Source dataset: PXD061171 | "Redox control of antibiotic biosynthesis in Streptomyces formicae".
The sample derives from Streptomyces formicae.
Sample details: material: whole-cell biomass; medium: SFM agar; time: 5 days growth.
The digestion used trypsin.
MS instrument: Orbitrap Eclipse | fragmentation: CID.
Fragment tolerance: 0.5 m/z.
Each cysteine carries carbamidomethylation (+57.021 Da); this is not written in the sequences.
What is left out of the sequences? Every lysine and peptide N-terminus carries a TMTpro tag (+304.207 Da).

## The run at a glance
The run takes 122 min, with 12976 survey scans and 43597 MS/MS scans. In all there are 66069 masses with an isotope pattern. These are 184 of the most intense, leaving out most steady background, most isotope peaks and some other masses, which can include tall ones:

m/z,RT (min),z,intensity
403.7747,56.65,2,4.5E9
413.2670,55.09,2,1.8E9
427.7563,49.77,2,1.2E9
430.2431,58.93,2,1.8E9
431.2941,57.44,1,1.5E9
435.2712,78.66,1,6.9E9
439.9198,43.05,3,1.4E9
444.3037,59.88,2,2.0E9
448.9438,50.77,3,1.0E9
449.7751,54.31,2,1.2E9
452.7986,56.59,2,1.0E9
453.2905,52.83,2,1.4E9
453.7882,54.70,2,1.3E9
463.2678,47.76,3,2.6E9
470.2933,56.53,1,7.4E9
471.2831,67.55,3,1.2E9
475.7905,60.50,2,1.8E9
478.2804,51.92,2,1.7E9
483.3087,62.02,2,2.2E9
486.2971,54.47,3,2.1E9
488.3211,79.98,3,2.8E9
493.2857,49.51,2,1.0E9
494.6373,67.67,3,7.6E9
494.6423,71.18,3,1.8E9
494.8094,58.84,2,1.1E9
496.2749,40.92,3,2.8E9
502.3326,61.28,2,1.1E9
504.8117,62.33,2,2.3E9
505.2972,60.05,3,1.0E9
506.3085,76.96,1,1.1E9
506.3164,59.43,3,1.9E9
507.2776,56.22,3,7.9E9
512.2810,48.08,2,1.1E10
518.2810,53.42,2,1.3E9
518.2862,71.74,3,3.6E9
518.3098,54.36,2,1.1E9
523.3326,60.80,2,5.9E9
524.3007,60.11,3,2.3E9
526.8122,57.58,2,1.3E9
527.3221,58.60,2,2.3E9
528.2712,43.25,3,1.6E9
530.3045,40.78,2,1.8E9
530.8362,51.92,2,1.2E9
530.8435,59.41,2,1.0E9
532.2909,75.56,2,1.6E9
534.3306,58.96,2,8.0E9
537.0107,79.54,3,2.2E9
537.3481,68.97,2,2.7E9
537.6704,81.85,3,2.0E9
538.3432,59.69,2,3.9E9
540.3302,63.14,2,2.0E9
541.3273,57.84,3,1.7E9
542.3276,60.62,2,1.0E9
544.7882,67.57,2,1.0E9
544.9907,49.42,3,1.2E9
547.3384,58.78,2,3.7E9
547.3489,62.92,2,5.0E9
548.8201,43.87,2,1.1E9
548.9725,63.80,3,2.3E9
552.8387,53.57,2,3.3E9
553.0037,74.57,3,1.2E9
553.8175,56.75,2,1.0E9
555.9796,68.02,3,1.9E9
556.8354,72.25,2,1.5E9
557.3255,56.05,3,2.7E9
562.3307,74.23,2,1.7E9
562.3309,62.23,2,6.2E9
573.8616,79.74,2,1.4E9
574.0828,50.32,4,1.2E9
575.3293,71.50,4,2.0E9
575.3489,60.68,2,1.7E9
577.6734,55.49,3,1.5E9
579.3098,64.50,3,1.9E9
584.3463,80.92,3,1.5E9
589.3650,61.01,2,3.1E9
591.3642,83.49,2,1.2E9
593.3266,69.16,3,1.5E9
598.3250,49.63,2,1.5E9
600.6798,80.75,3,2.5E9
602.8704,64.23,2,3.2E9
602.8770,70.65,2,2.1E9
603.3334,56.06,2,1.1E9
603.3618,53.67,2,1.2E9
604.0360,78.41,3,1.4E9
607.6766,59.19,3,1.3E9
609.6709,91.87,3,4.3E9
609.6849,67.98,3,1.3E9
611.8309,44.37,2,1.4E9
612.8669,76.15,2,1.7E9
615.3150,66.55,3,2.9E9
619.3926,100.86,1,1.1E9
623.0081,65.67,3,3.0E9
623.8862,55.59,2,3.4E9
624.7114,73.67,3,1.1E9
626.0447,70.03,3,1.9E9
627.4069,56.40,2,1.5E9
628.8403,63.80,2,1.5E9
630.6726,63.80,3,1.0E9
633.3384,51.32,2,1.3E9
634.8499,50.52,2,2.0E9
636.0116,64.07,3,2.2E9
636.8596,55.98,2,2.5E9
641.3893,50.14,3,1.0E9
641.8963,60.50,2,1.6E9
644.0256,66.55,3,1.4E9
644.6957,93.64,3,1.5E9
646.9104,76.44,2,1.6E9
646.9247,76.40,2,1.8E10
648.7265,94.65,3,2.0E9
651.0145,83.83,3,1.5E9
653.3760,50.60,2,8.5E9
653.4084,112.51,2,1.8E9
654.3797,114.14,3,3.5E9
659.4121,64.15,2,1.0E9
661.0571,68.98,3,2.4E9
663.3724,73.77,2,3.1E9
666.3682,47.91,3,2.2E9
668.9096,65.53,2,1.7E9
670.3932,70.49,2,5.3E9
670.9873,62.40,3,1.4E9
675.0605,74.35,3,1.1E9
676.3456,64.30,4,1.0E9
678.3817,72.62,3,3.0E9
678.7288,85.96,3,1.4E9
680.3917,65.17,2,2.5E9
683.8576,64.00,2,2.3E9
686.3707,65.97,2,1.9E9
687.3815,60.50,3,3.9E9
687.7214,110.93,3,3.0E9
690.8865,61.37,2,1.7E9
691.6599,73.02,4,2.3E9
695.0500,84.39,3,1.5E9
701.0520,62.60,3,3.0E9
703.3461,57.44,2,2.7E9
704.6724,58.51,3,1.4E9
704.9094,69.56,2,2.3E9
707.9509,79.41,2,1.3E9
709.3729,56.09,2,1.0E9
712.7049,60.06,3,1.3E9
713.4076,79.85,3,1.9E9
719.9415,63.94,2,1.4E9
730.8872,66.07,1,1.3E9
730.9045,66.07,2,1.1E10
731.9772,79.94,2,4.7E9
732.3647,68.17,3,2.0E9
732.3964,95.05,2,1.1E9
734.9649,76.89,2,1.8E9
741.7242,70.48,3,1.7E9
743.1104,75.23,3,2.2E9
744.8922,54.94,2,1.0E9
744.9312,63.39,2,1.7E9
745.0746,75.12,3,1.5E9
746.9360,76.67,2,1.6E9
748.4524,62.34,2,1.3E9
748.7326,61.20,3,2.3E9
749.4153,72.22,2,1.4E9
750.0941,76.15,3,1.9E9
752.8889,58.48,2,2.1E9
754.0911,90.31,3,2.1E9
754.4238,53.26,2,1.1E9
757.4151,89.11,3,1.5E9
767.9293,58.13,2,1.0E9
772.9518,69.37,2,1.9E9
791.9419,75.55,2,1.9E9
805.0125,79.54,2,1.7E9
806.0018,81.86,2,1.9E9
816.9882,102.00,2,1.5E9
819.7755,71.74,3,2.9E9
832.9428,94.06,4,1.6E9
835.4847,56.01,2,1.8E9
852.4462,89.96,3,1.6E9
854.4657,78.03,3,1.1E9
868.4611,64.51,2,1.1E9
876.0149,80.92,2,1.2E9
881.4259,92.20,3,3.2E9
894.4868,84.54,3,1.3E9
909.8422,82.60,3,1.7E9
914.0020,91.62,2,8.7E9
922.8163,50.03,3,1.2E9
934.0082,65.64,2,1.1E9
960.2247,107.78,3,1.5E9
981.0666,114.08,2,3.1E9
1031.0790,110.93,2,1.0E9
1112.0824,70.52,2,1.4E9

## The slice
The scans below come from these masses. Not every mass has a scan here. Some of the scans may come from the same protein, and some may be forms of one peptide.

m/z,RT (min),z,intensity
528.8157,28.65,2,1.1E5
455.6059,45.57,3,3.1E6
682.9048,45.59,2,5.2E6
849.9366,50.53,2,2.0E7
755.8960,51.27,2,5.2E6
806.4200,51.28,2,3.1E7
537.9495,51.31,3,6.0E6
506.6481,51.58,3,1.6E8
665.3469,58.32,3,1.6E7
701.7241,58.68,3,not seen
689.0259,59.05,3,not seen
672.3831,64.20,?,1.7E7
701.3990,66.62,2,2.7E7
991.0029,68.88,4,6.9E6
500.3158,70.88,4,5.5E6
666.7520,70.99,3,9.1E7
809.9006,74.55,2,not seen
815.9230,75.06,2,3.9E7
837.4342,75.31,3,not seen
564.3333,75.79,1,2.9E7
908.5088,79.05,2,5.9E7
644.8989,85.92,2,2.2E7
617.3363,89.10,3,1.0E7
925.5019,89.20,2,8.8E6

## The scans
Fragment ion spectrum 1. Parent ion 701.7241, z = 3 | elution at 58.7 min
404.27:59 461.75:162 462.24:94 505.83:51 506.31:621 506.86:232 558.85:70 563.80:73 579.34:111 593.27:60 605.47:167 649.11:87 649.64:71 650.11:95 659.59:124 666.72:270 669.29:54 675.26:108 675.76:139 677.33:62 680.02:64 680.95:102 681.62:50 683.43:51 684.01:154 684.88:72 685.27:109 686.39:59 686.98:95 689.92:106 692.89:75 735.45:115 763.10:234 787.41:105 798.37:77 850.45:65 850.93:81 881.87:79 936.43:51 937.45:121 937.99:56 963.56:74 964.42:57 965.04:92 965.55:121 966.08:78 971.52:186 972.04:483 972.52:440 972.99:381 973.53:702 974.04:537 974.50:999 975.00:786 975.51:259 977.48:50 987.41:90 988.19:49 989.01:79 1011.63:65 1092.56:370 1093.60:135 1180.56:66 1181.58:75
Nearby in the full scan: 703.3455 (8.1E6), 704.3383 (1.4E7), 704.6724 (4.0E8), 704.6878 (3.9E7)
Marked peaks:
m/z 579.34: y5
m/z 1011.63: y6 +K
m/z 506.31: y6(2+)
m/z 563.80: y7(2+) +D
m/z 685.27: y9(2+) +IE
m/z 850.93: y12(2+) +TTE
m/z 404.27: b1 +V
m/z 735.45: b4 +TTE
m/z 977.48: b6 +IE
m/z 1092.56: b7 +D
m/z 763.10: b8(2+) +K
m/z 965.04: b12(2+)
m/z 1093.60: b7 iso1
Call: VTTEIEDKPYGSR [90%]
From: VOC domain-containing protein (KY5_2196c, A0A291Q700)

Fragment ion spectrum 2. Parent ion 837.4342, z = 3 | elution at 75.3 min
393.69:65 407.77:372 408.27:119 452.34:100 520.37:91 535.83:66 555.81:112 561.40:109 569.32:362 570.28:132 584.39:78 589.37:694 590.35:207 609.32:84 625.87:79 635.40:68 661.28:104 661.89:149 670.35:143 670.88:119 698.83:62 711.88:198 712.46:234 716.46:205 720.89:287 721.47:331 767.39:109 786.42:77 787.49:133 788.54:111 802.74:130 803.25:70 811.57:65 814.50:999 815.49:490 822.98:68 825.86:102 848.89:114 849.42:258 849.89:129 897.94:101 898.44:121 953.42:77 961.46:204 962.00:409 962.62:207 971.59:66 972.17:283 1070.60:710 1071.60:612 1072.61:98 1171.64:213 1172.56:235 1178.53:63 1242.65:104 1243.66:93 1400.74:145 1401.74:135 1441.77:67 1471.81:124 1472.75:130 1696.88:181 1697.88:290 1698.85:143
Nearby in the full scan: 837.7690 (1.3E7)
Marked peaks:
m/z 569.32: y5
m/z 716.46: y6 +F
m/z 787.49: y7 +A
m/z 1070.60: y9 +PW
m/z 535.83: y9(2+)
m/z 1171.64: y10 +T
m/z 1242.65: y11 +A
m/z 1400.74: y13 +GT
m/z 1471.81: y14 +A
m/z 1696.88: y16 +PQ
m/z 849.42: y16(2+)
m/z 961.46: y18(2+) +PQ
m/z 452.34: b1 +F
m/z 589.37: b2 +H
m/z 814.50: b4 +PQ
m/z 407.77: b4(2+)
m/z 520.37: b6(2+) +PQ
m/z 555.81: b7(2+) +A
m/z 584.39: b8(2+) +G
m/z 670.35: b10(2+) +TA
m/z 720.89: b11(2+) +T
m/z 898.44: b14(2+) +PWA
m/z 971.59: b15(2+) +F
m/z 711.88: b11-H2O(2+)
m/z 962.62: b15-H2O(2+)
m/z 561.40: a2
m/z 786.42: a4
m/z 570.28: y5 iso1
m/z 590.35: b2 iso1
m/z 815.49: b4 iso1
m/z 1071.60: y9 iso1
m/z 1243.66: y11 iso1
m/z 1401.74: y13 iso1
m/z 1472.75: y14 iso1
Call: FHPQPQAGTATPWAFPAPER [99%]
From: Zinc protease (KY5_5974, A0A291QHB9)

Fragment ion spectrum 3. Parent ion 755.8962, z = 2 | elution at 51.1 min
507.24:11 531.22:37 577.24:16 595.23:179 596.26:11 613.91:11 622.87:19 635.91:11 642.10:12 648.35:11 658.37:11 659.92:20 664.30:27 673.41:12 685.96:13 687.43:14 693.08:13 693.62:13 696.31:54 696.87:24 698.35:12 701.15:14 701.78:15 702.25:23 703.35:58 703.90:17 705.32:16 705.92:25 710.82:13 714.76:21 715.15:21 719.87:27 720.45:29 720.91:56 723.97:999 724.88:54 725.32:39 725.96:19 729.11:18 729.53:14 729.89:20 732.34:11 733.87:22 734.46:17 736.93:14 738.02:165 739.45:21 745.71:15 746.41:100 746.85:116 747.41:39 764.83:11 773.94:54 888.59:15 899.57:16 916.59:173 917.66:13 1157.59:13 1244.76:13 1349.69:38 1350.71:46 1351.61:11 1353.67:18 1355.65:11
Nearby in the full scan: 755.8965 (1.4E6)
Marked peaks:
m/z 595.23: y6
m/z 746.41: b4
m/z 916.59: b6 +GL
m/z 746.85: parent-H2O(2+)
m/z 596.26: y6 iso1
m/z 917.66: b6 iso1
Call: ARVDGLPGSSM(ox)T [99%]
From: Putative secreted protein (KY5_0310c, A0A291Q1F6)

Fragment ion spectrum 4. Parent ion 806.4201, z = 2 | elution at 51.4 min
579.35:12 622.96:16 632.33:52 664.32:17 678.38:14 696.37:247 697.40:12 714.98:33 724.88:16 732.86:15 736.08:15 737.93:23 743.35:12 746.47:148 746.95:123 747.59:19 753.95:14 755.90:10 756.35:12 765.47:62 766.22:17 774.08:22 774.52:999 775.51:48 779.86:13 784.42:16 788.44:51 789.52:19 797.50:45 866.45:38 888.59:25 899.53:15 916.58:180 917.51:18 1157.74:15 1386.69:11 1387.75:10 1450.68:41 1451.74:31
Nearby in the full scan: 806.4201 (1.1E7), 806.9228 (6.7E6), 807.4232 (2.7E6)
Against scan 3, this peptide measures about 101.05 Da heavier. The two peak together, so the shorter may have broken off the longer in the ion source. Shared peaks include scan 3's b4 and b6. Moved by the same mass: that scan's y6 to 696.37 (y7 here).
Marked peaks:
m/z 696.37: y7
m/z 866.45: y9 +GL
m/z 746.47: b4
m/z 916.58: b6 +GL
m/z 746.95: b12(2+)
m/z 888.59: a6
m/z 797.50: parent-H2O(2+)
m/z 697.40: y7 iso1
m/z 917.51: b6 iso1
Call: ARVDGLPGSSM(ox)TT [85%]
From: Putative secreted protein (KY5_0310c, A0A291Q1F6)

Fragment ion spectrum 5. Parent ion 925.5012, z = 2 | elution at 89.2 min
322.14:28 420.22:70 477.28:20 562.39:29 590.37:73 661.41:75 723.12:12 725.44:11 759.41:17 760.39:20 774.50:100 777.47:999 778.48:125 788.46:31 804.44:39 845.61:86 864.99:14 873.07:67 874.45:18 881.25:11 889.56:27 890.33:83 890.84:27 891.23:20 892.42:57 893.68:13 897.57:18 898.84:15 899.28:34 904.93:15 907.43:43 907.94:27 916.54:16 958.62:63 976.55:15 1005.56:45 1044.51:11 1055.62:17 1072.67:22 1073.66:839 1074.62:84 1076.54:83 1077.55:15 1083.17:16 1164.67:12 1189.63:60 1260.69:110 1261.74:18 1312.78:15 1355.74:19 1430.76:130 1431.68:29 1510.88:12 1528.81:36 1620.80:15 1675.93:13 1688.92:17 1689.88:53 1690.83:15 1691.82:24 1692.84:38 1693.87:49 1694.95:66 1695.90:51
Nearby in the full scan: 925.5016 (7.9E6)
Marked peaks:
m/z 322.14: y2 +FR
m/z 777.47: y7
m/z 892.42: y8 +D
m/z 1005.56: y9 +L
m/z 1076.54: y10 +A
m/z 1189.63: y11 +L
m/z 1260.69: y12 +A
m/z 1430.76: y14 +GI
m/z 420.22: b1 +D
m/z 477.28: b2 +G
m/z 590.37: b3 +I
m/z 661.41: b4 +A
m/z 774.50: b5 +L
m/z 845.61: b6 +A
m/z 958.62: b7 +L
m/z 1073.66: b8 +D
m/z 1312.78: b11 +PAA
m/z 1528.81: b13 +SE
m/z 1675.93: b14 +F
m/z 759.41: y7-H2O
m/z 760.39: y7-NH3
m/z 874.45: y8-H2O
m/z 1055.62: b8-H2O
m/z 1510.88: b13-H2O
m/z 562.39: a3
m/z 778.48: y7 iso1
m/z 1074.62: b8 iso1
m/z 1077.55: y10 iso1
m/z 1261.74: y12 iso1
m/z 1431.68: y14 iso1
Call: DGIALALDPAASEFR [99%]
From: Enolase (eno, A0A291QCA6)

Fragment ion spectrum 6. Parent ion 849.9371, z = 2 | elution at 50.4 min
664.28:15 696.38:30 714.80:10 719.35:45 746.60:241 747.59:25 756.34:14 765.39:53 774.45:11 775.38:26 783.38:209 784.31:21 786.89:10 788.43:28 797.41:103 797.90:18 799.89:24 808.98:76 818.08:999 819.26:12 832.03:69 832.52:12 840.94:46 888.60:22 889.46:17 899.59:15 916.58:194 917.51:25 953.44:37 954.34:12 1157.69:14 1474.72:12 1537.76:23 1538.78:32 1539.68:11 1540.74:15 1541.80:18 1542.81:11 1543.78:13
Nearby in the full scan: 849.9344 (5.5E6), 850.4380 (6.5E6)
Against scan 4, this peptide measures about 87.03 Da heavier. Recurring here: scan 4's b4 and b6. Shifted by that mass: that scan's y7 to 783.38 (y8 here), y9 to 953.44 (y10 here).
Marked peaks:
m/z 783.38: y8
m/z 953.44: y10 +GL
m/z 746.60: b4
m/z 916.58: b6 +GL
m/z 696.38: b11(2+)
m/z 797.41: b13(2+) +TT
m/z 765.39: y8-H2O
m/z 775.38: a5
m/z 888.60: a6
m/z 840.94: parent-H2O(2+)
m/z 747.59: b4 iso1
m/z 784.31: y8 iso1
m/z 917.51: b6 iso1
m/z 954.34: y10 iso1
Call: ARVDGLPGSSM(ox)TTS [80%]
From: Putative secreted protein (KY5_0310c, A0A291Q1F6), if the peptide is right

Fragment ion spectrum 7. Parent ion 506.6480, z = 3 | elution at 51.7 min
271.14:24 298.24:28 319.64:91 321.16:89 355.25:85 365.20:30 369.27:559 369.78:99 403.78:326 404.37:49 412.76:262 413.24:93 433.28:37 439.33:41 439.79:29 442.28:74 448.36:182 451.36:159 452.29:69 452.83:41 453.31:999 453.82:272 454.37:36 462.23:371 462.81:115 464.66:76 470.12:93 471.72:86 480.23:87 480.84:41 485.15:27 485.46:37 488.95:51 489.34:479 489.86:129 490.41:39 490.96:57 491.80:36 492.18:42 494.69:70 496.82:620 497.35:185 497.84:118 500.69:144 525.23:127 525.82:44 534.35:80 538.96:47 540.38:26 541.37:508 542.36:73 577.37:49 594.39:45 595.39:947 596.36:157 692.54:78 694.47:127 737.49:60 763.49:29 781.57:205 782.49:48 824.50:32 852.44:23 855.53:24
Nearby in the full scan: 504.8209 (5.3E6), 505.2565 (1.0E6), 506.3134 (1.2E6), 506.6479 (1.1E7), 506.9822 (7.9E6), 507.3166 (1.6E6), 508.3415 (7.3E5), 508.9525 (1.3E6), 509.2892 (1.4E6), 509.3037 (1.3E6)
Marked peaks:
m/z 451.36: y1 +K
m/z 595.39: y3 +SG
m/z 694.47: y4 +V
m/z 781.57: y5 +S
m/z 489.34: y7(2+) +PV
m/z 538.96: y8(2+) +V
m/z 442.28: b1 +H
m/z 541.37: b2 +V
m/z 319.64: b3(2+) +P
m/z 737.49: b4 +V
m/z 369.27: b4(2+)
m/z 824.50: b5 +S
m/z 412.76: b5(2+)
m/z 462.23: b6(2+) +V
m/z 534.35: b8(2+) +SG
m/z 433.28: y1-H2O
m/z 577.37: y3-H2O
m/z 763.49: y5-H2O
m/z 403.78: b5-H2O(2+)
m/z 453.31: b6-H2O(2+)
m/z 496.82: b7-H2O(2+)
m/z 500.69: parent-H2O(3+)
m/z 542.36: b2 iso1
m/z 596.36: y3 iso1
m/z 782.49: y5 iso1
Call: HVPVSVSGK [99%]
From: Putative secreted protein (KY5_0310c, A0A291Q1F6)

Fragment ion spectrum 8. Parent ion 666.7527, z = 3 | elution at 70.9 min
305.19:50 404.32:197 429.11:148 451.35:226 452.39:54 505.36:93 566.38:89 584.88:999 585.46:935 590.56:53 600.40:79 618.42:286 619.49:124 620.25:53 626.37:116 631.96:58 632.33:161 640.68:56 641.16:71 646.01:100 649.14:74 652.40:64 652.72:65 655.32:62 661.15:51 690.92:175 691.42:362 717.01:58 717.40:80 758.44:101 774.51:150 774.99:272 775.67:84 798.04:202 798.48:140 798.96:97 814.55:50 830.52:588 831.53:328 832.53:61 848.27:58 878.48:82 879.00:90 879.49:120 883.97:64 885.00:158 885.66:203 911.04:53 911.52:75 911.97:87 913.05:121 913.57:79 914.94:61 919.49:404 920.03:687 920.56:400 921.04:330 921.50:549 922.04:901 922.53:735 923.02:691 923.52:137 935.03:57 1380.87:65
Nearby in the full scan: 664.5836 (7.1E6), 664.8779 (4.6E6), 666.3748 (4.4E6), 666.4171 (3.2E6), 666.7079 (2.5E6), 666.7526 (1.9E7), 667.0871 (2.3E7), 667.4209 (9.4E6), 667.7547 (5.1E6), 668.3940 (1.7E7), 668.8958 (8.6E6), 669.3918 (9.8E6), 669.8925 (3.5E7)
Marked peaks:
m/z 451.35: y1 +K
m/z 566.38: y2 +D
m/z 584.88: y5(2+) +GLK
m/z 1380.87: y7 +PD
m/z 691.42: y7(2+)
m/z 798.04: y9(2+) +TI
m/z 404.32: b1 +V
m/z 505.36: b2 +T
m/z 618.42: b3 +I
m/z 830.52: b5 +PD
m/z 717.01: b8(2+) +GLK
m/z 774.51: b9(2+) +D
m/z 600.40: b3-H2O
m/z 590.56: a3
m/z 452.39: y1 iso1
m/z 619.49: b3 iso1
m/z 831.53: b5 iso1
Call: VTIPDGLKDK [99%]
From: Putative secreted protein (KY5_5925c, A0A291QHM0)

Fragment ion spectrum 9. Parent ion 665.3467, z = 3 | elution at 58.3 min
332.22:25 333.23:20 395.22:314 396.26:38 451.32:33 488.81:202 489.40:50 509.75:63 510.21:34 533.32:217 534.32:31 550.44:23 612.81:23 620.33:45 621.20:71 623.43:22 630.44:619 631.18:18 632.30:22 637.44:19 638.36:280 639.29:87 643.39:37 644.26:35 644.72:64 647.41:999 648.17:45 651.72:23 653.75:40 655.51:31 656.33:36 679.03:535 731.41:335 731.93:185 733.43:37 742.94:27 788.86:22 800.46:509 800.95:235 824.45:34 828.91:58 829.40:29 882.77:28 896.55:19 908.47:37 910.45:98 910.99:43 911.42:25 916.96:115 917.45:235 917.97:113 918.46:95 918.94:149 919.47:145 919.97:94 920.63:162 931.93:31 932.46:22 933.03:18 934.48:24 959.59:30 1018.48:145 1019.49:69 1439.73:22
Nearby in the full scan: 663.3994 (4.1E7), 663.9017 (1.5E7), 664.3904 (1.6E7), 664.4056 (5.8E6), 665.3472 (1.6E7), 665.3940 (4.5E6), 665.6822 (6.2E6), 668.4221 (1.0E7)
Marked peaks:
m/z 395.22: y3 +GYR
m/z 510.21: y4 +D
m/z 638.36: y5 +Q
m/z 824.45: y7 +AD
m/z 1018.48: y9 +PP
m/z 509.75: y9(2+)
m/z 731.41: y13(2+)
m/z 788.86: y14(2+) +D
m/z 533.32: b2 +LD
m/z 733.43: b4 +SL
m/z 488.81: b6(2+) +SR
m/z 679.03: b10(2+)
m/z 742.94: b11(2+) +Q
m/z 800.46: b12(2+) +D
m/z 828.91: b13(2+) +G
m/z 910.45: b14(2+) +Y
m/z 959.59: b6-NH3
m/z 396.26: y3 iso1
m/z 534.32: b2 iso1
m/z 639.29: y5 iso1
m/z 1019.49: y9 iso1
Call: LDSLSRPPADQDGYR [99%]
From: Putative secreted protein (KY5_0310c, A0A291Q1F6)

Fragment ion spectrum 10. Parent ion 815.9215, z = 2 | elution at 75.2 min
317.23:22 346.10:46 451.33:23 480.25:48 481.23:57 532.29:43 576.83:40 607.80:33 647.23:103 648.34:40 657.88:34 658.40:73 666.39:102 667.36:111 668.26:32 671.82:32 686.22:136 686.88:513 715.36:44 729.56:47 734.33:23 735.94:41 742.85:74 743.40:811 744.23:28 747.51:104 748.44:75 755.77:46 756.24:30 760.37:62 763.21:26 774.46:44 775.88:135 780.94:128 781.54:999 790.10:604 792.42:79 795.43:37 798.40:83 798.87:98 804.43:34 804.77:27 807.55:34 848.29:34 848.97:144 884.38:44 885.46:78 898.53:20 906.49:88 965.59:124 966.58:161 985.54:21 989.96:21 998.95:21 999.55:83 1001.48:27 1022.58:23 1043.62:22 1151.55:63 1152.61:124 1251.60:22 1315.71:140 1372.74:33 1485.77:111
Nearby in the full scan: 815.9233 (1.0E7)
Marked peaks:
m/z 317.23: y3 +GIQ
m/z 480.25: y4 +Y
m/z 666.39: y6 +GE
m/z 884.38: y8 +AF
m/z 747.51: b5
m/z 965.59: b7 +AF
m/z 1022.58: b8 +G
m/z 1151.55: b9 +E
m/z 795.43: y7-H2O
m/z 966.58: y9-NH3
m/z 1251.60: y12-H2O
m/z 729.56: b5-H2O
Call: GGTQVAFGEYGIQ [75%]
From: Large ribosomal subunit protein uL16 (rplP, A0A291QDE3), if the peptide is right

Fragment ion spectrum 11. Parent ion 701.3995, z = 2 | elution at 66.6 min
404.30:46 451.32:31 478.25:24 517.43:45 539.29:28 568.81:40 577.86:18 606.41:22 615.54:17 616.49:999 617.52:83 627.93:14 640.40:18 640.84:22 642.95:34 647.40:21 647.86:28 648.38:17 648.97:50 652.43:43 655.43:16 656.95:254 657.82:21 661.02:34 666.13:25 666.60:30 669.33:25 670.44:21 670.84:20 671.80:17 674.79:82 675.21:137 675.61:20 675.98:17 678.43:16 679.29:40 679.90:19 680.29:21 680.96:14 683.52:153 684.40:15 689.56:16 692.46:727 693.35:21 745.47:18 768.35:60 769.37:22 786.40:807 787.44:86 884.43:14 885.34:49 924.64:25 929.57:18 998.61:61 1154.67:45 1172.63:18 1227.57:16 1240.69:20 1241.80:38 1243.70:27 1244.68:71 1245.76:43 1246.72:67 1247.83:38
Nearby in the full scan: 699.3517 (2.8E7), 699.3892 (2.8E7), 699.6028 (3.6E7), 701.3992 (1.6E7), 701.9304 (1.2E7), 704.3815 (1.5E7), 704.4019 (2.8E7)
Marked peaks:
m/z 478.25: y5
m/z 786.40: y8 +PPN
m/z 998.61: y10 +IV
m/z 404.30: b1 +V
m/z 517.43: b2 +I
m/z 616.49: b3 +V
m/z 924.64: b6 +PPN
m/z 1154.67: b8 +TE
m/z 768.35: y8-H2O
m/z 692.46: parent-H2O(2+)
m/z 617.52: b3 iso1
m/z 787.44: y8 iso1
Call: VIVPPNTEGTA [99%]
From: Putative secreted protein (KY5_0310c, A0A291Q1F6)

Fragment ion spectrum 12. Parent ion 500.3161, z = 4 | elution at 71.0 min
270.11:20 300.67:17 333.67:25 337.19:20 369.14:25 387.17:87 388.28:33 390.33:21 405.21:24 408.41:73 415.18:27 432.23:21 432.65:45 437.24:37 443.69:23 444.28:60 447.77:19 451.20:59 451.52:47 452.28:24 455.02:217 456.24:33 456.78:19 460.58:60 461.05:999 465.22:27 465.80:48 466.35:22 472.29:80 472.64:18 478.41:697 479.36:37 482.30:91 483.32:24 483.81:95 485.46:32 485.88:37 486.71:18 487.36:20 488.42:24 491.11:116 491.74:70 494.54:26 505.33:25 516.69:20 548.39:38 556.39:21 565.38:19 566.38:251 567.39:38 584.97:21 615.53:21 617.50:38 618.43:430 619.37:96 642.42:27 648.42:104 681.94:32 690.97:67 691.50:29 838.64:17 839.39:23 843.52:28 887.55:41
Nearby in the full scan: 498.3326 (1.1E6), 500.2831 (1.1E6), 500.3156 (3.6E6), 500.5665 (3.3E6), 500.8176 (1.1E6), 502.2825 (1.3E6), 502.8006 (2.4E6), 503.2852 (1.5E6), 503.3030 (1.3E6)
Same neutral mass as scan 8, at another charge and at about the same time. The peaks in common include scan 8's b2, b3, y2, y5(2+) and y7(2+).
Marked peaks:
m/z 566.38: y2 +DK
m/z 584.97: y5(2+) +GLK
m/z 642.42: y6(2+) +D
m/z 690.97: y7(2+) +P
m/z 461.05: y7(3+)
m/z 505.33: b2 +VT
m/z 618.43: b3 +I
m/z 887.55: b6 +PDG
m/z 548.39: y2-H2O
m/z 455.02: y7-H2O(3+)
m/z 567.39: y2 iso1
m/z 619.37: b3 iso1
Call: VTIPDGLKDK [99%]
From: Putative secreted protein (KY5_5925c, A0A291QHM0)

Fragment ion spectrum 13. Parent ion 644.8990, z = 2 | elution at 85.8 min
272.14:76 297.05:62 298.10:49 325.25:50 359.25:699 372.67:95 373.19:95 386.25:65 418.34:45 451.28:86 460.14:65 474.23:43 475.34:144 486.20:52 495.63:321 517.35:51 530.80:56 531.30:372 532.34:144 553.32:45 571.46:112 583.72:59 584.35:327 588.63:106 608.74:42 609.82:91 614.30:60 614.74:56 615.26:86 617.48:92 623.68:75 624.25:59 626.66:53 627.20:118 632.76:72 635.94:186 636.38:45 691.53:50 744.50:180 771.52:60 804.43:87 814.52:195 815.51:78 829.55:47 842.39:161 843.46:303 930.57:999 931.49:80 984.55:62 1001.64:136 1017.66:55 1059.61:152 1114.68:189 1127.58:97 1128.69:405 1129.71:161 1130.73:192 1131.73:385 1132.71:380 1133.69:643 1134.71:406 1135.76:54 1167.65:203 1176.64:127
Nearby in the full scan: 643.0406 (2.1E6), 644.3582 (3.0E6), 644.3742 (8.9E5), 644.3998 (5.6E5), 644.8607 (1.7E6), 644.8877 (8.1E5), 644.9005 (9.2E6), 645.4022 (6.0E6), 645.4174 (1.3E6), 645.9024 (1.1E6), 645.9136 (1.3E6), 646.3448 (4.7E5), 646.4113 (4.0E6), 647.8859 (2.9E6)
Marked peaks:
m/z 359.25: y3 +ALR
m/z 474.23: y4 +D
m/z 814.52: y8
m/z 475.34: b2 +GL
m/z 532.34: b3 +G
m/z 744.50: b5 +LV
m/z 815.51: b6 +A
m/z 930.57: b7 +D
m/z 1001.64: b8 +A
m/z 1114.68: b9 +L
m/z 984.55: b8-NH3
m/z 617.48: a4
m/z 635.94: parent-H2O(2+)
m/z 931.49: b7 iso1
Call: GLGLVADALR [75%]; or VAGVIADALR [20%]
Different peptides fit this precursor.
From: Zinc protease (KY5_5974, A0A291QHB9), if the peptide is right

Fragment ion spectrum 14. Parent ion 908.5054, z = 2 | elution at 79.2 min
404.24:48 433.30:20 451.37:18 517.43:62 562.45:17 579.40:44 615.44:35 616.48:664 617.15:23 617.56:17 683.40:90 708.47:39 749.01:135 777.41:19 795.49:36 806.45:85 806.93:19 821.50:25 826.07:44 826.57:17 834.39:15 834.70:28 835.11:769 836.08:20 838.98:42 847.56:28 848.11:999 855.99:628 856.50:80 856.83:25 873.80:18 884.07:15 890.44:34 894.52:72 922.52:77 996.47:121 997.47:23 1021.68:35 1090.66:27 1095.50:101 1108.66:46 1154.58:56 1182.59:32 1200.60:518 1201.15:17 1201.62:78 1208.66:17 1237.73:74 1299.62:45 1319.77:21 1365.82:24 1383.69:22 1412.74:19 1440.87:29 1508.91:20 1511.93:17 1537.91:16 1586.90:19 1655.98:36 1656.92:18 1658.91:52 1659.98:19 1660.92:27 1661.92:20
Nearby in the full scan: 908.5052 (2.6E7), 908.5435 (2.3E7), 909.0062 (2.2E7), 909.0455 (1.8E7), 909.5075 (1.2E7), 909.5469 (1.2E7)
Against scan 11, this peptide measures about 414.21 Da heavier. The peaks in common include scan 11's b1, b2, b3 and b8. Shifted by that mass: scan 11's y8 to 1200.60 (y12 here).
Marked peaks:
m/z 433.30: y4
m/z 1200.60: y12
m/z 1299.62: y13 +V
m/z 404.24: b1 +V
m/z 517.43: b2 +I
m/z 616.48: b3 +V
m/z 1154.58: b8
m/z 1383.69: b11 +GTA
m/z 1182.59: y12-H2O
m/z 1365.82: b11-H2O
Call: VIVPPNTEGTALDVS [85%]
From: Putative secreted protein (KY5_0310c, A0A291Q1F6)

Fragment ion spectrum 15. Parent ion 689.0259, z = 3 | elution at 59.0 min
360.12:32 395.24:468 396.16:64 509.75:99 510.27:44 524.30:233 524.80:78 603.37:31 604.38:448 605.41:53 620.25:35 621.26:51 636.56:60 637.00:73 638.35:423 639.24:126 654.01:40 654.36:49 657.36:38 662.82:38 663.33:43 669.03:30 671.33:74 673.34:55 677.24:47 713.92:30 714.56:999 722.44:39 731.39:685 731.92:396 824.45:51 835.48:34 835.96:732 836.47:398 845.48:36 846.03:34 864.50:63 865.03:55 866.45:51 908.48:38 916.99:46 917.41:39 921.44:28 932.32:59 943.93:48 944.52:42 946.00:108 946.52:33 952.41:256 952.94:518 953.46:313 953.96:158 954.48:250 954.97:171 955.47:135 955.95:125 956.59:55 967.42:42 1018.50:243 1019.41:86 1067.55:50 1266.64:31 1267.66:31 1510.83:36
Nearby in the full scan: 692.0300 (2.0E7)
Against scan 9, this peptide measures about 71.04 Da heavier. The peaks in common include scan 9's y3, y4, y5, y7, y9, y9(2+) and y13(2+). Moved by the same mass, divided by the ion's charge: that scan's b2 to 604.38 (b3 here), b6(2+) to 524.30 (b7(2+) here), b10(2+) to 714.56 (b11(2+) here), b12(2+) to 835.96 (b13(2+) here), b13(2+) to 864.50 (b14(2+) here).
Marked peaks:
m/z 395.24: y3 +GYR
m/z 510.27: y4 +D
m/z 638.35: y5 +Q
m/z 824.45: y7 +AD
m/z 921.44: y8 +P
m/z 1018.50: y9 +P
m/z 509.75: y9(2+)
m/z 731.39: y13(2+)
m/z 845.48: y15(2+) +LD
m/z 604.38: b3 +ALD
m/z 524.30: b7(2+)
m/z 714.56: b11(2+)
m/z 835.96: b13(2+) +QD
m/z 864.50: b14(2+) +G
m/z 946.00: b15(2+) +Y
m/z 620.25: y5-H2O
m/z 722.44: y13-H2O(2+)
m/z 673.34: b4-H2O
m/z 396.16: y3 iso1
m/z 605.41: b3 iso1
m/z 639.24: y5 iso1
m/z 1019.41: y9 iso1
Call: ALDSLSRPPADQDGYR [99%]
From: Putative secreted protein (KY5_0310c, A0A291Q1F6)

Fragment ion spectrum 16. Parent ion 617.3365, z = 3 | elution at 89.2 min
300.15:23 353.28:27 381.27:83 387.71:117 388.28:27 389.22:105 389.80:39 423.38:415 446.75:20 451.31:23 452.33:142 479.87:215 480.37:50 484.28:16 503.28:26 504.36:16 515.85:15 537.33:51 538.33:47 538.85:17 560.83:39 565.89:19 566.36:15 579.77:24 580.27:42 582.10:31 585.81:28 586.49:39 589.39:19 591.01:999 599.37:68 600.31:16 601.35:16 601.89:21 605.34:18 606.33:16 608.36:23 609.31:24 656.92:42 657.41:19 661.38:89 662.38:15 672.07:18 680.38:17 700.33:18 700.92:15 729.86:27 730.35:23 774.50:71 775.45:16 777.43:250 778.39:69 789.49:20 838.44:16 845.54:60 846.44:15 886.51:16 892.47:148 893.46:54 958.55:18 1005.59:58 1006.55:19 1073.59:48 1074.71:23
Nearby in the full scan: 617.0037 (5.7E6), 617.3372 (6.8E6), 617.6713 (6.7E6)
The same neutral mass as scan 5, at another charge and at about the same time. Shared peaks include scan 5's b4, b5, b6, b8, y7, y8 and y9.
Marked peaks:
m/z 451.31: y3 +EFR
m/z 609.31: y5 +AS
m/z 777.43: y7 +PA
m/z 389.22: y7(2+)
m/z 892.47: y8 +D
m/z 446.75: y8(2+)
m/z 1005.59: y9 +L
m/z 503.28: y9(2+)
m/z 661.38: b4
m/z 774.50: b5 +L
m/z 387.71: b5(2+)
m/z 845.54: b6 +A
m/z 423.38: b6(2+)
m/z 479.87: b7(2+) +L
m/z 1073.59: b8 +D
m/z 537.33: b8(2+)
m/z 656.92: b11(2+) +PAA
m/z 662.38: b4 iso1
m/z 775.45: b5 iso1
m/z 778.39: y7 iso1
m/z 846.44: b6 iso1
m/z 893.46: y8 iso1
m/z 1006.55: y9 iso1
m/z 1074.71: b8 iso1
Call: DGIALALDPAASEFR [99%]
From: Enolase (eno, A0A291QCA6)

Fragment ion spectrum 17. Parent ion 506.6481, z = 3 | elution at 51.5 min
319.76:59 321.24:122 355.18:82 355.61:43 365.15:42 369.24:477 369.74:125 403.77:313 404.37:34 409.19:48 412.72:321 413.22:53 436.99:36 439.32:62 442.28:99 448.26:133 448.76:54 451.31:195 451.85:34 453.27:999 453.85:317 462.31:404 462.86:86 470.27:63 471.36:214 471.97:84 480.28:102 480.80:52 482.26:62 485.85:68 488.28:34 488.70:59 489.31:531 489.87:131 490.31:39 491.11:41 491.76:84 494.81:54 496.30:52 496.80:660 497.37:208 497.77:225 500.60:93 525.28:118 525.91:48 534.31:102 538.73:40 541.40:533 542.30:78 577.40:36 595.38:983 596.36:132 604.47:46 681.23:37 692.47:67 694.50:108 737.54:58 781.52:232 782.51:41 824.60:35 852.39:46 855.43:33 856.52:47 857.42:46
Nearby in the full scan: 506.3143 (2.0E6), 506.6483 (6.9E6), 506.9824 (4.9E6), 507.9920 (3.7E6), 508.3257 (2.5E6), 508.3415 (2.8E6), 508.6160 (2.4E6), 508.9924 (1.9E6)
Same precursor as scan 7 and at about the same time. The peaks in common include scan 7's b5(2+), b6(2+), b8(2+), y1, y3, y4, y5 and y7(2+).
Marked peaks:
m/z 451.31: y1 +K
m/z 595.38: y3 +SG
m/z 694.50: y4 +V
m/z 781.52: y5 +S
m/z 489.31: y7(2+) +PV
m/z 442.28: b1 +H
m/z 541.40: b2 +V
m/z 737.54: b4 +PV
m/z 369.24: b4(2+)
m/z 824.60: b5 +S
m/z 412.72: b5(2+)
m/z 462.31: b6(2+) +V
m/z 534.31: b8(2+) +SG
m/z 577.40: y3-H2O
m/z 480.28: y7-H2O(2+)
m/z 403.77: b5-H2O(2+)
m/z 453.27: b6-H2O(2+)
m/z 496.80: b7-H2O(2+)
m/z 525.28: b8-H2O(2+)
m/z 542.30: b2 iso1
m/z 596.36: y3 iso1
m/z 782.51: y5 iso1
Call: HVPVSVSGK [99%]
From: Putative secreted protein (KY5_0310c, A0A291Q1F6)

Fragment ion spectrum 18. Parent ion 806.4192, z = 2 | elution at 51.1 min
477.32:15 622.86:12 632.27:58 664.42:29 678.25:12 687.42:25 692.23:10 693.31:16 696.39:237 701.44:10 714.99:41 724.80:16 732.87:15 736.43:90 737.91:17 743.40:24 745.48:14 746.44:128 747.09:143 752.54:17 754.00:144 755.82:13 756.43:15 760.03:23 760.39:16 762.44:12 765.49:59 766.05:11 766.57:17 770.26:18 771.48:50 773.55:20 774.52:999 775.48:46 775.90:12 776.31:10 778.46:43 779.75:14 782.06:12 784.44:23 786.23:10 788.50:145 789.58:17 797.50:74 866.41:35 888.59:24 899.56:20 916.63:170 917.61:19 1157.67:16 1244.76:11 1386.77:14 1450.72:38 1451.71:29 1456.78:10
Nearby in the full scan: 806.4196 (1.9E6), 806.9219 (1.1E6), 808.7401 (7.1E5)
Same precursor as scan 4 and at about the same time. Shared peaks include that scan's b4, b6, b12(2+), y7 and y9.
Marked peaks:
m/z 696.39: y7
m/z 866.41: y9 +GL
m/z 746.44: b4
m/z 916.63: b6 +GL
m/z 747.09: b12(2+)
m/z 899.56: b6-NH3
m/z 888.59: a6
m/z 797.50: parent-H2O(2+)
m/z 917.61: b6 iso1
Call: ARVDGLPGSSM(ox)TT [60%]
From: Putative secreted protein (KY5_0310c, A0A291Q1F6), if the peptide is right

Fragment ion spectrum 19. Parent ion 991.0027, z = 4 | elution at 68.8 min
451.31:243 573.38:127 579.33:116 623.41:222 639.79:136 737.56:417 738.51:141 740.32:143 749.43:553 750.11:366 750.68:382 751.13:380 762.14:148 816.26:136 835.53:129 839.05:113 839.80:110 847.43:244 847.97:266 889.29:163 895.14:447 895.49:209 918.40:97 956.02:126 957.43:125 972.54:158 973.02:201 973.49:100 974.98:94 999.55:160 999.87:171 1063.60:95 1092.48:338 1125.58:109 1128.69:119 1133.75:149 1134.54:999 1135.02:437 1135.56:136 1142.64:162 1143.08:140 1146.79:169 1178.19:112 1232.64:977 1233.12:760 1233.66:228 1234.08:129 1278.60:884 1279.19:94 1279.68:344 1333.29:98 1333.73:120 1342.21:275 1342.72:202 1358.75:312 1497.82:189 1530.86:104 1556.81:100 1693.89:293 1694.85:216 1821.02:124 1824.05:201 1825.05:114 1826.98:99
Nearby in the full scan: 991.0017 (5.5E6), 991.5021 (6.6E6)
Marked peaks:
m/z 451.31: y1 +K
m/z 579.33: y2 +Q
m/z 737.56: y4 +GT
m/z 1497.82: y11
m/z 749.43: y11(2+)
m/z 1693.89: y13 +PV
m/z 847.43: y13(2+)
m/z 1063.60: y14(2+) +K
m/z 1142.64: y16(2+) +GT
m/z 762.14: y16(3+)
m/z 1178.19: y17(2+) +A
m/z 1342.21: y20(2+) +PCA
m/z 895.14: y20(3+)
m/z 957.43: y21(3+) +W
m/z 1092.48: b9
m/z 1278.60: b10 +W
m/z 639.79: b10(2+)
m/z 918.40: b16(2+)
m/z 1134.54: b17(2+) +K
m/z 1232.64: b19(2+) +PV
m/z 1133.75: y16-H2O(2+)
m/z 1333.29: y20-H2O(2+)
m/z 1125.58: b17-H2O(2+)
m/z 738.51: y4 iso1
m/z 1694.85: y13 iso1
Call: GAGDEEGGDWPCAAGTKPVPSQDGYLGTQK [90%]
From: Putative secreted protein (KY5_0310c, A0A291Q1F6)

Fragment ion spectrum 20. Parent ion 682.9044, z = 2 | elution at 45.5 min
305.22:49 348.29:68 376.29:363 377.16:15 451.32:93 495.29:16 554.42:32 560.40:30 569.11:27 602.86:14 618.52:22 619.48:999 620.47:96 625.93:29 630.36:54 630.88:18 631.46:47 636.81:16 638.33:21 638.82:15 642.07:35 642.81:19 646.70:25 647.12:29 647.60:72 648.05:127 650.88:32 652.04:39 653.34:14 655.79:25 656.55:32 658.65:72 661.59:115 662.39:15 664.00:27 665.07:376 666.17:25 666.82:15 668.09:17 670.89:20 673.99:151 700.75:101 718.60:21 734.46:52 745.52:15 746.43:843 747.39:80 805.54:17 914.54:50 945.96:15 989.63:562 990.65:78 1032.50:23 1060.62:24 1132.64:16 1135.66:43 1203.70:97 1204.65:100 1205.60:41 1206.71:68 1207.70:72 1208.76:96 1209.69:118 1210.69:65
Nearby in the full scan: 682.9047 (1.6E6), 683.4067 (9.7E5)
Marked peaks:
m/z 451.32: y1 +K
m/z 619.48: y3 +PA
m/z 734.46: y4 +D
m/z 989.63: y7 +PSA
m/z 376.29: b1 +A
m/z 560.40: b3 +PS
m/z 746.43: b5 +AD
m/z 914.54: b7 +PA
m/z 348.29: a1
m/z 673.99: parent-H2O(2+)
m/z 377.16: b1 iso1
m/z 620.47: y3 iso1
m/z 747.39: b5 iso1
m/z 990.65: y7 iso1
Call: APSADPAK [98%]
From: Putative secreted protein (KY5_0310c, A0A291Q1F6)

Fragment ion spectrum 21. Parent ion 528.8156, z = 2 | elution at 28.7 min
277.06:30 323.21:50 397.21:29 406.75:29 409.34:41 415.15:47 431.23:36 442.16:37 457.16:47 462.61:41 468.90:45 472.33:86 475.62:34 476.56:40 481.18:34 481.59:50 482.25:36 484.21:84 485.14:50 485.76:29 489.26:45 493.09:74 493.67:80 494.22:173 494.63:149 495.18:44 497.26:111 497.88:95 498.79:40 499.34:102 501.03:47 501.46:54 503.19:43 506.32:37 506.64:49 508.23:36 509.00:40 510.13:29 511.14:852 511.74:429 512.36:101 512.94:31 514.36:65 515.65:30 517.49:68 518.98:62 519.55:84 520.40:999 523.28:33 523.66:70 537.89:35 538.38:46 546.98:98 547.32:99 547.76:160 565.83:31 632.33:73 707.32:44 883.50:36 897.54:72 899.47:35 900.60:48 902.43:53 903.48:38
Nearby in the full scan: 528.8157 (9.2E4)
Marked peaks: no assignments
Call: no peptide assigned

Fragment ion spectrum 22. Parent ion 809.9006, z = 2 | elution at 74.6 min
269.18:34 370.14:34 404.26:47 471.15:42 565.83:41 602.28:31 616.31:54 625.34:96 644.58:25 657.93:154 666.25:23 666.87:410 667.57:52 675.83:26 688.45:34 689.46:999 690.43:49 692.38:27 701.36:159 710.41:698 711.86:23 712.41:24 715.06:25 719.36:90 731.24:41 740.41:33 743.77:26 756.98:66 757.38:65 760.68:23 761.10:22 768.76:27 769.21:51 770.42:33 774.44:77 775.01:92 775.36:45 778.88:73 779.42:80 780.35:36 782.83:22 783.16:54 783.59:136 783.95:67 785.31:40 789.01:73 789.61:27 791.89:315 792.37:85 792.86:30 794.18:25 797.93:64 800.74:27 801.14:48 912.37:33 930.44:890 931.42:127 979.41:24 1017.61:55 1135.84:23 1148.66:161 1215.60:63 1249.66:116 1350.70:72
Marked peaks:
m/z 269.18: y2 +SY
m/z 370.14: y3 +T
m/z 471.15: y4 +T
m/z 602.28: y5 +M
m/z 930.44: y9
m/z 1215.60: y12 +DGL
m/z 404.26: b1 +V
m/z 689.46: b4 +DGL
m/z 1017.61: b8
m/z 1148.66: b9 +M
m/z 1249.66: b10 +T
m/z 1350.70: b11 +T
m/z 912.37: y9-H2O
m/z 690.43: b4 iso1
m/z 931.42: y9 iso1
Call: VDGLPGSSMTTSY [99%]
From: Putative secreted protein (KY5_0310c, A0A291Q1F6)

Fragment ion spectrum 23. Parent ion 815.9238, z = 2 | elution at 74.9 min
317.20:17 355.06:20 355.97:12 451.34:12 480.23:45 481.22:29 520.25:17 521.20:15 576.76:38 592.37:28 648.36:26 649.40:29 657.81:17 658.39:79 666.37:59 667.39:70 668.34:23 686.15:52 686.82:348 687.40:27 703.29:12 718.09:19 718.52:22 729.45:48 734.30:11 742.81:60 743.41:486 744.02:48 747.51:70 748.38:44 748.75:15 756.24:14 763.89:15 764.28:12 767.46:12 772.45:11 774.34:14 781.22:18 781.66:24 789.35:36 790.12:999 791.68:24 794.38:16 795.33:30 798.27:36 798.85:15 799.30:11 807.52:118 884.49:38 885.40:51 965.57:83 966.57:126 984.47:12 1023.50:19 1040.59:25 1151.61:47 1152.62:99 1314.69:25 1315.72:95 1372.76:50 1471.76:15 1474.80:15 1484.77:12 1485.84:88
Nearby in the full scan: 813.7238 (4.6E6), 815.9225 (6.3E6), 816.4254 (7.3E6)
Marked peaks:
m/z 317.20: y3 +GIQ
m/z 480.23: y4 +Y
m/z 666.37: y6 +GE
m/z 884.49: y8 +AF
m/z 747.51: b5
m/z 965.57: b7 +AF
m/z 1151.61: b9 +GE
m/z 1314.69: b10 +Y
m/z 1484.77: b12 +GI
m/z 592.37: y5-NH3
m/z 649.40: y6-NH3
m/z 795.33: y7-H2O
m/z 966.57: y9-NH3
m/z 729.45: b5-H2O
m/z 748.38: b5 iso1
Call: GGTQVAFGEYGIQ [99%]
From: Large ribosomal subunit protein uL16 (rplP, A0A291QDE3)

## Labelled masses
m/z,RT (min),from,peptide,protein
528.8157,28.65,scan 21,unknown,-
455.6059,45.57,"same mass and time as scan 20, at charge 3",APSADPAK,Putative secreted protein (A0A291Q1F6)
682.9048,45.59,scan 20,APSADPAK,Putative secreted protein (A0A291Q1F6)
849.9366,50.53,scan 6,ARVDGLPGSSM(ox)TTS (uncertain),"Putative secreted protein (A0A291Q1F6), if the peptide is right"
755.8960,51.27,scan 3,ARVDGLPGSSM(ox)T,Putative secreted protein (A0A291Q1F6)
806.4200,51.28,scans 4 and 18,ARVDGLPGSSM(ox)TT,Putative secreted protein (A0A291Q1F6)
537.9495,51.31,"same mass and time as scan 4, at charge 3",ARVDGLPGSSM(ox)TT,Putative secreted protein (A0A291Q1F6)
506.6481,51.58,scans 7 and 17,HVPVSVSGK,Putative secreted protein (A0A291Q1F6)
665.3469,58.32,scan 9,LDSLSRPPADQDGYR,Putative secreted protein (A0A291Q1F6)
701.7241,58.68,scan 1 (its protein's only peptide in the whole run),VTTEIEDKPYGSR,VOC domain-containing protein (A0A291Q700) (rests on one peptide)
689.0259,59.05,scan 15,ALDSLSRPPADQDGYR,Putative secreted protein (A0A291Q1F6)
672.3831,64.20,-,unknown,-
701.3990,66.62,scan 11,VIVPPNTEGTA,Putative secreted protein (A0A291Q1F6)
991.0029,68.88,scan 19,GAGDEEGGDWPCAAGTKPVPSQDGYLGTQK,Putative secreted protein (A0A291Q1F6)
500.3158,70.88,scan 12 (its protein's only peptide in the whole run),VTIPDGLKDK,Putative secreted protein (A0A291QHM0) (rests on one peptide)
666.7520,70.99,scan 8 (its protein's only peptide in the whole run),VTIPDGLKDK,Putative secreted protein (A0A291QHM0) (rests on one peptide)
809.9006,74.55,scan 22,VDGLPGSSMTTSY,Putative secreted protein (A0A291Q1F6)
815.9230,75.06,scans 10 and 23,GGTQVAFGEYGIQ,rplP
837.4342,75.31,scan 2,FHPQPQAGTATPWAFPAPER,Zinc protease (A0A291QHB9)
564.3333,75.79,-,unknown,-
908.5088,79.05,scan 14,VIVPPNTEGTALDVS,Putative secreted protein (A0A291Q1F6)
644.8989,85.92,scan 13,GLGLVADALR (uncertain),"Zinc protease (A0A291QHB9), if the peptide is right"
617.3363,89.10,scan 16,DGIALALDPAASEFR,eno
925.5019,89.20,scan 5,DGIALALDPAASEFR,eno

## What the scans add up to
- Scans 3, 4, 7, 9, 11, 14, 15, 17, 19, 20 and 22: 10 peptides of Putative secreted protein (KY5_0310c, A0A291Q1F6). These scans cover residues 213-242, 326-341, 487-494, 590-604, 618-632 and 709-717 of its 930 residues. Scans 6 and 18 may belong here too.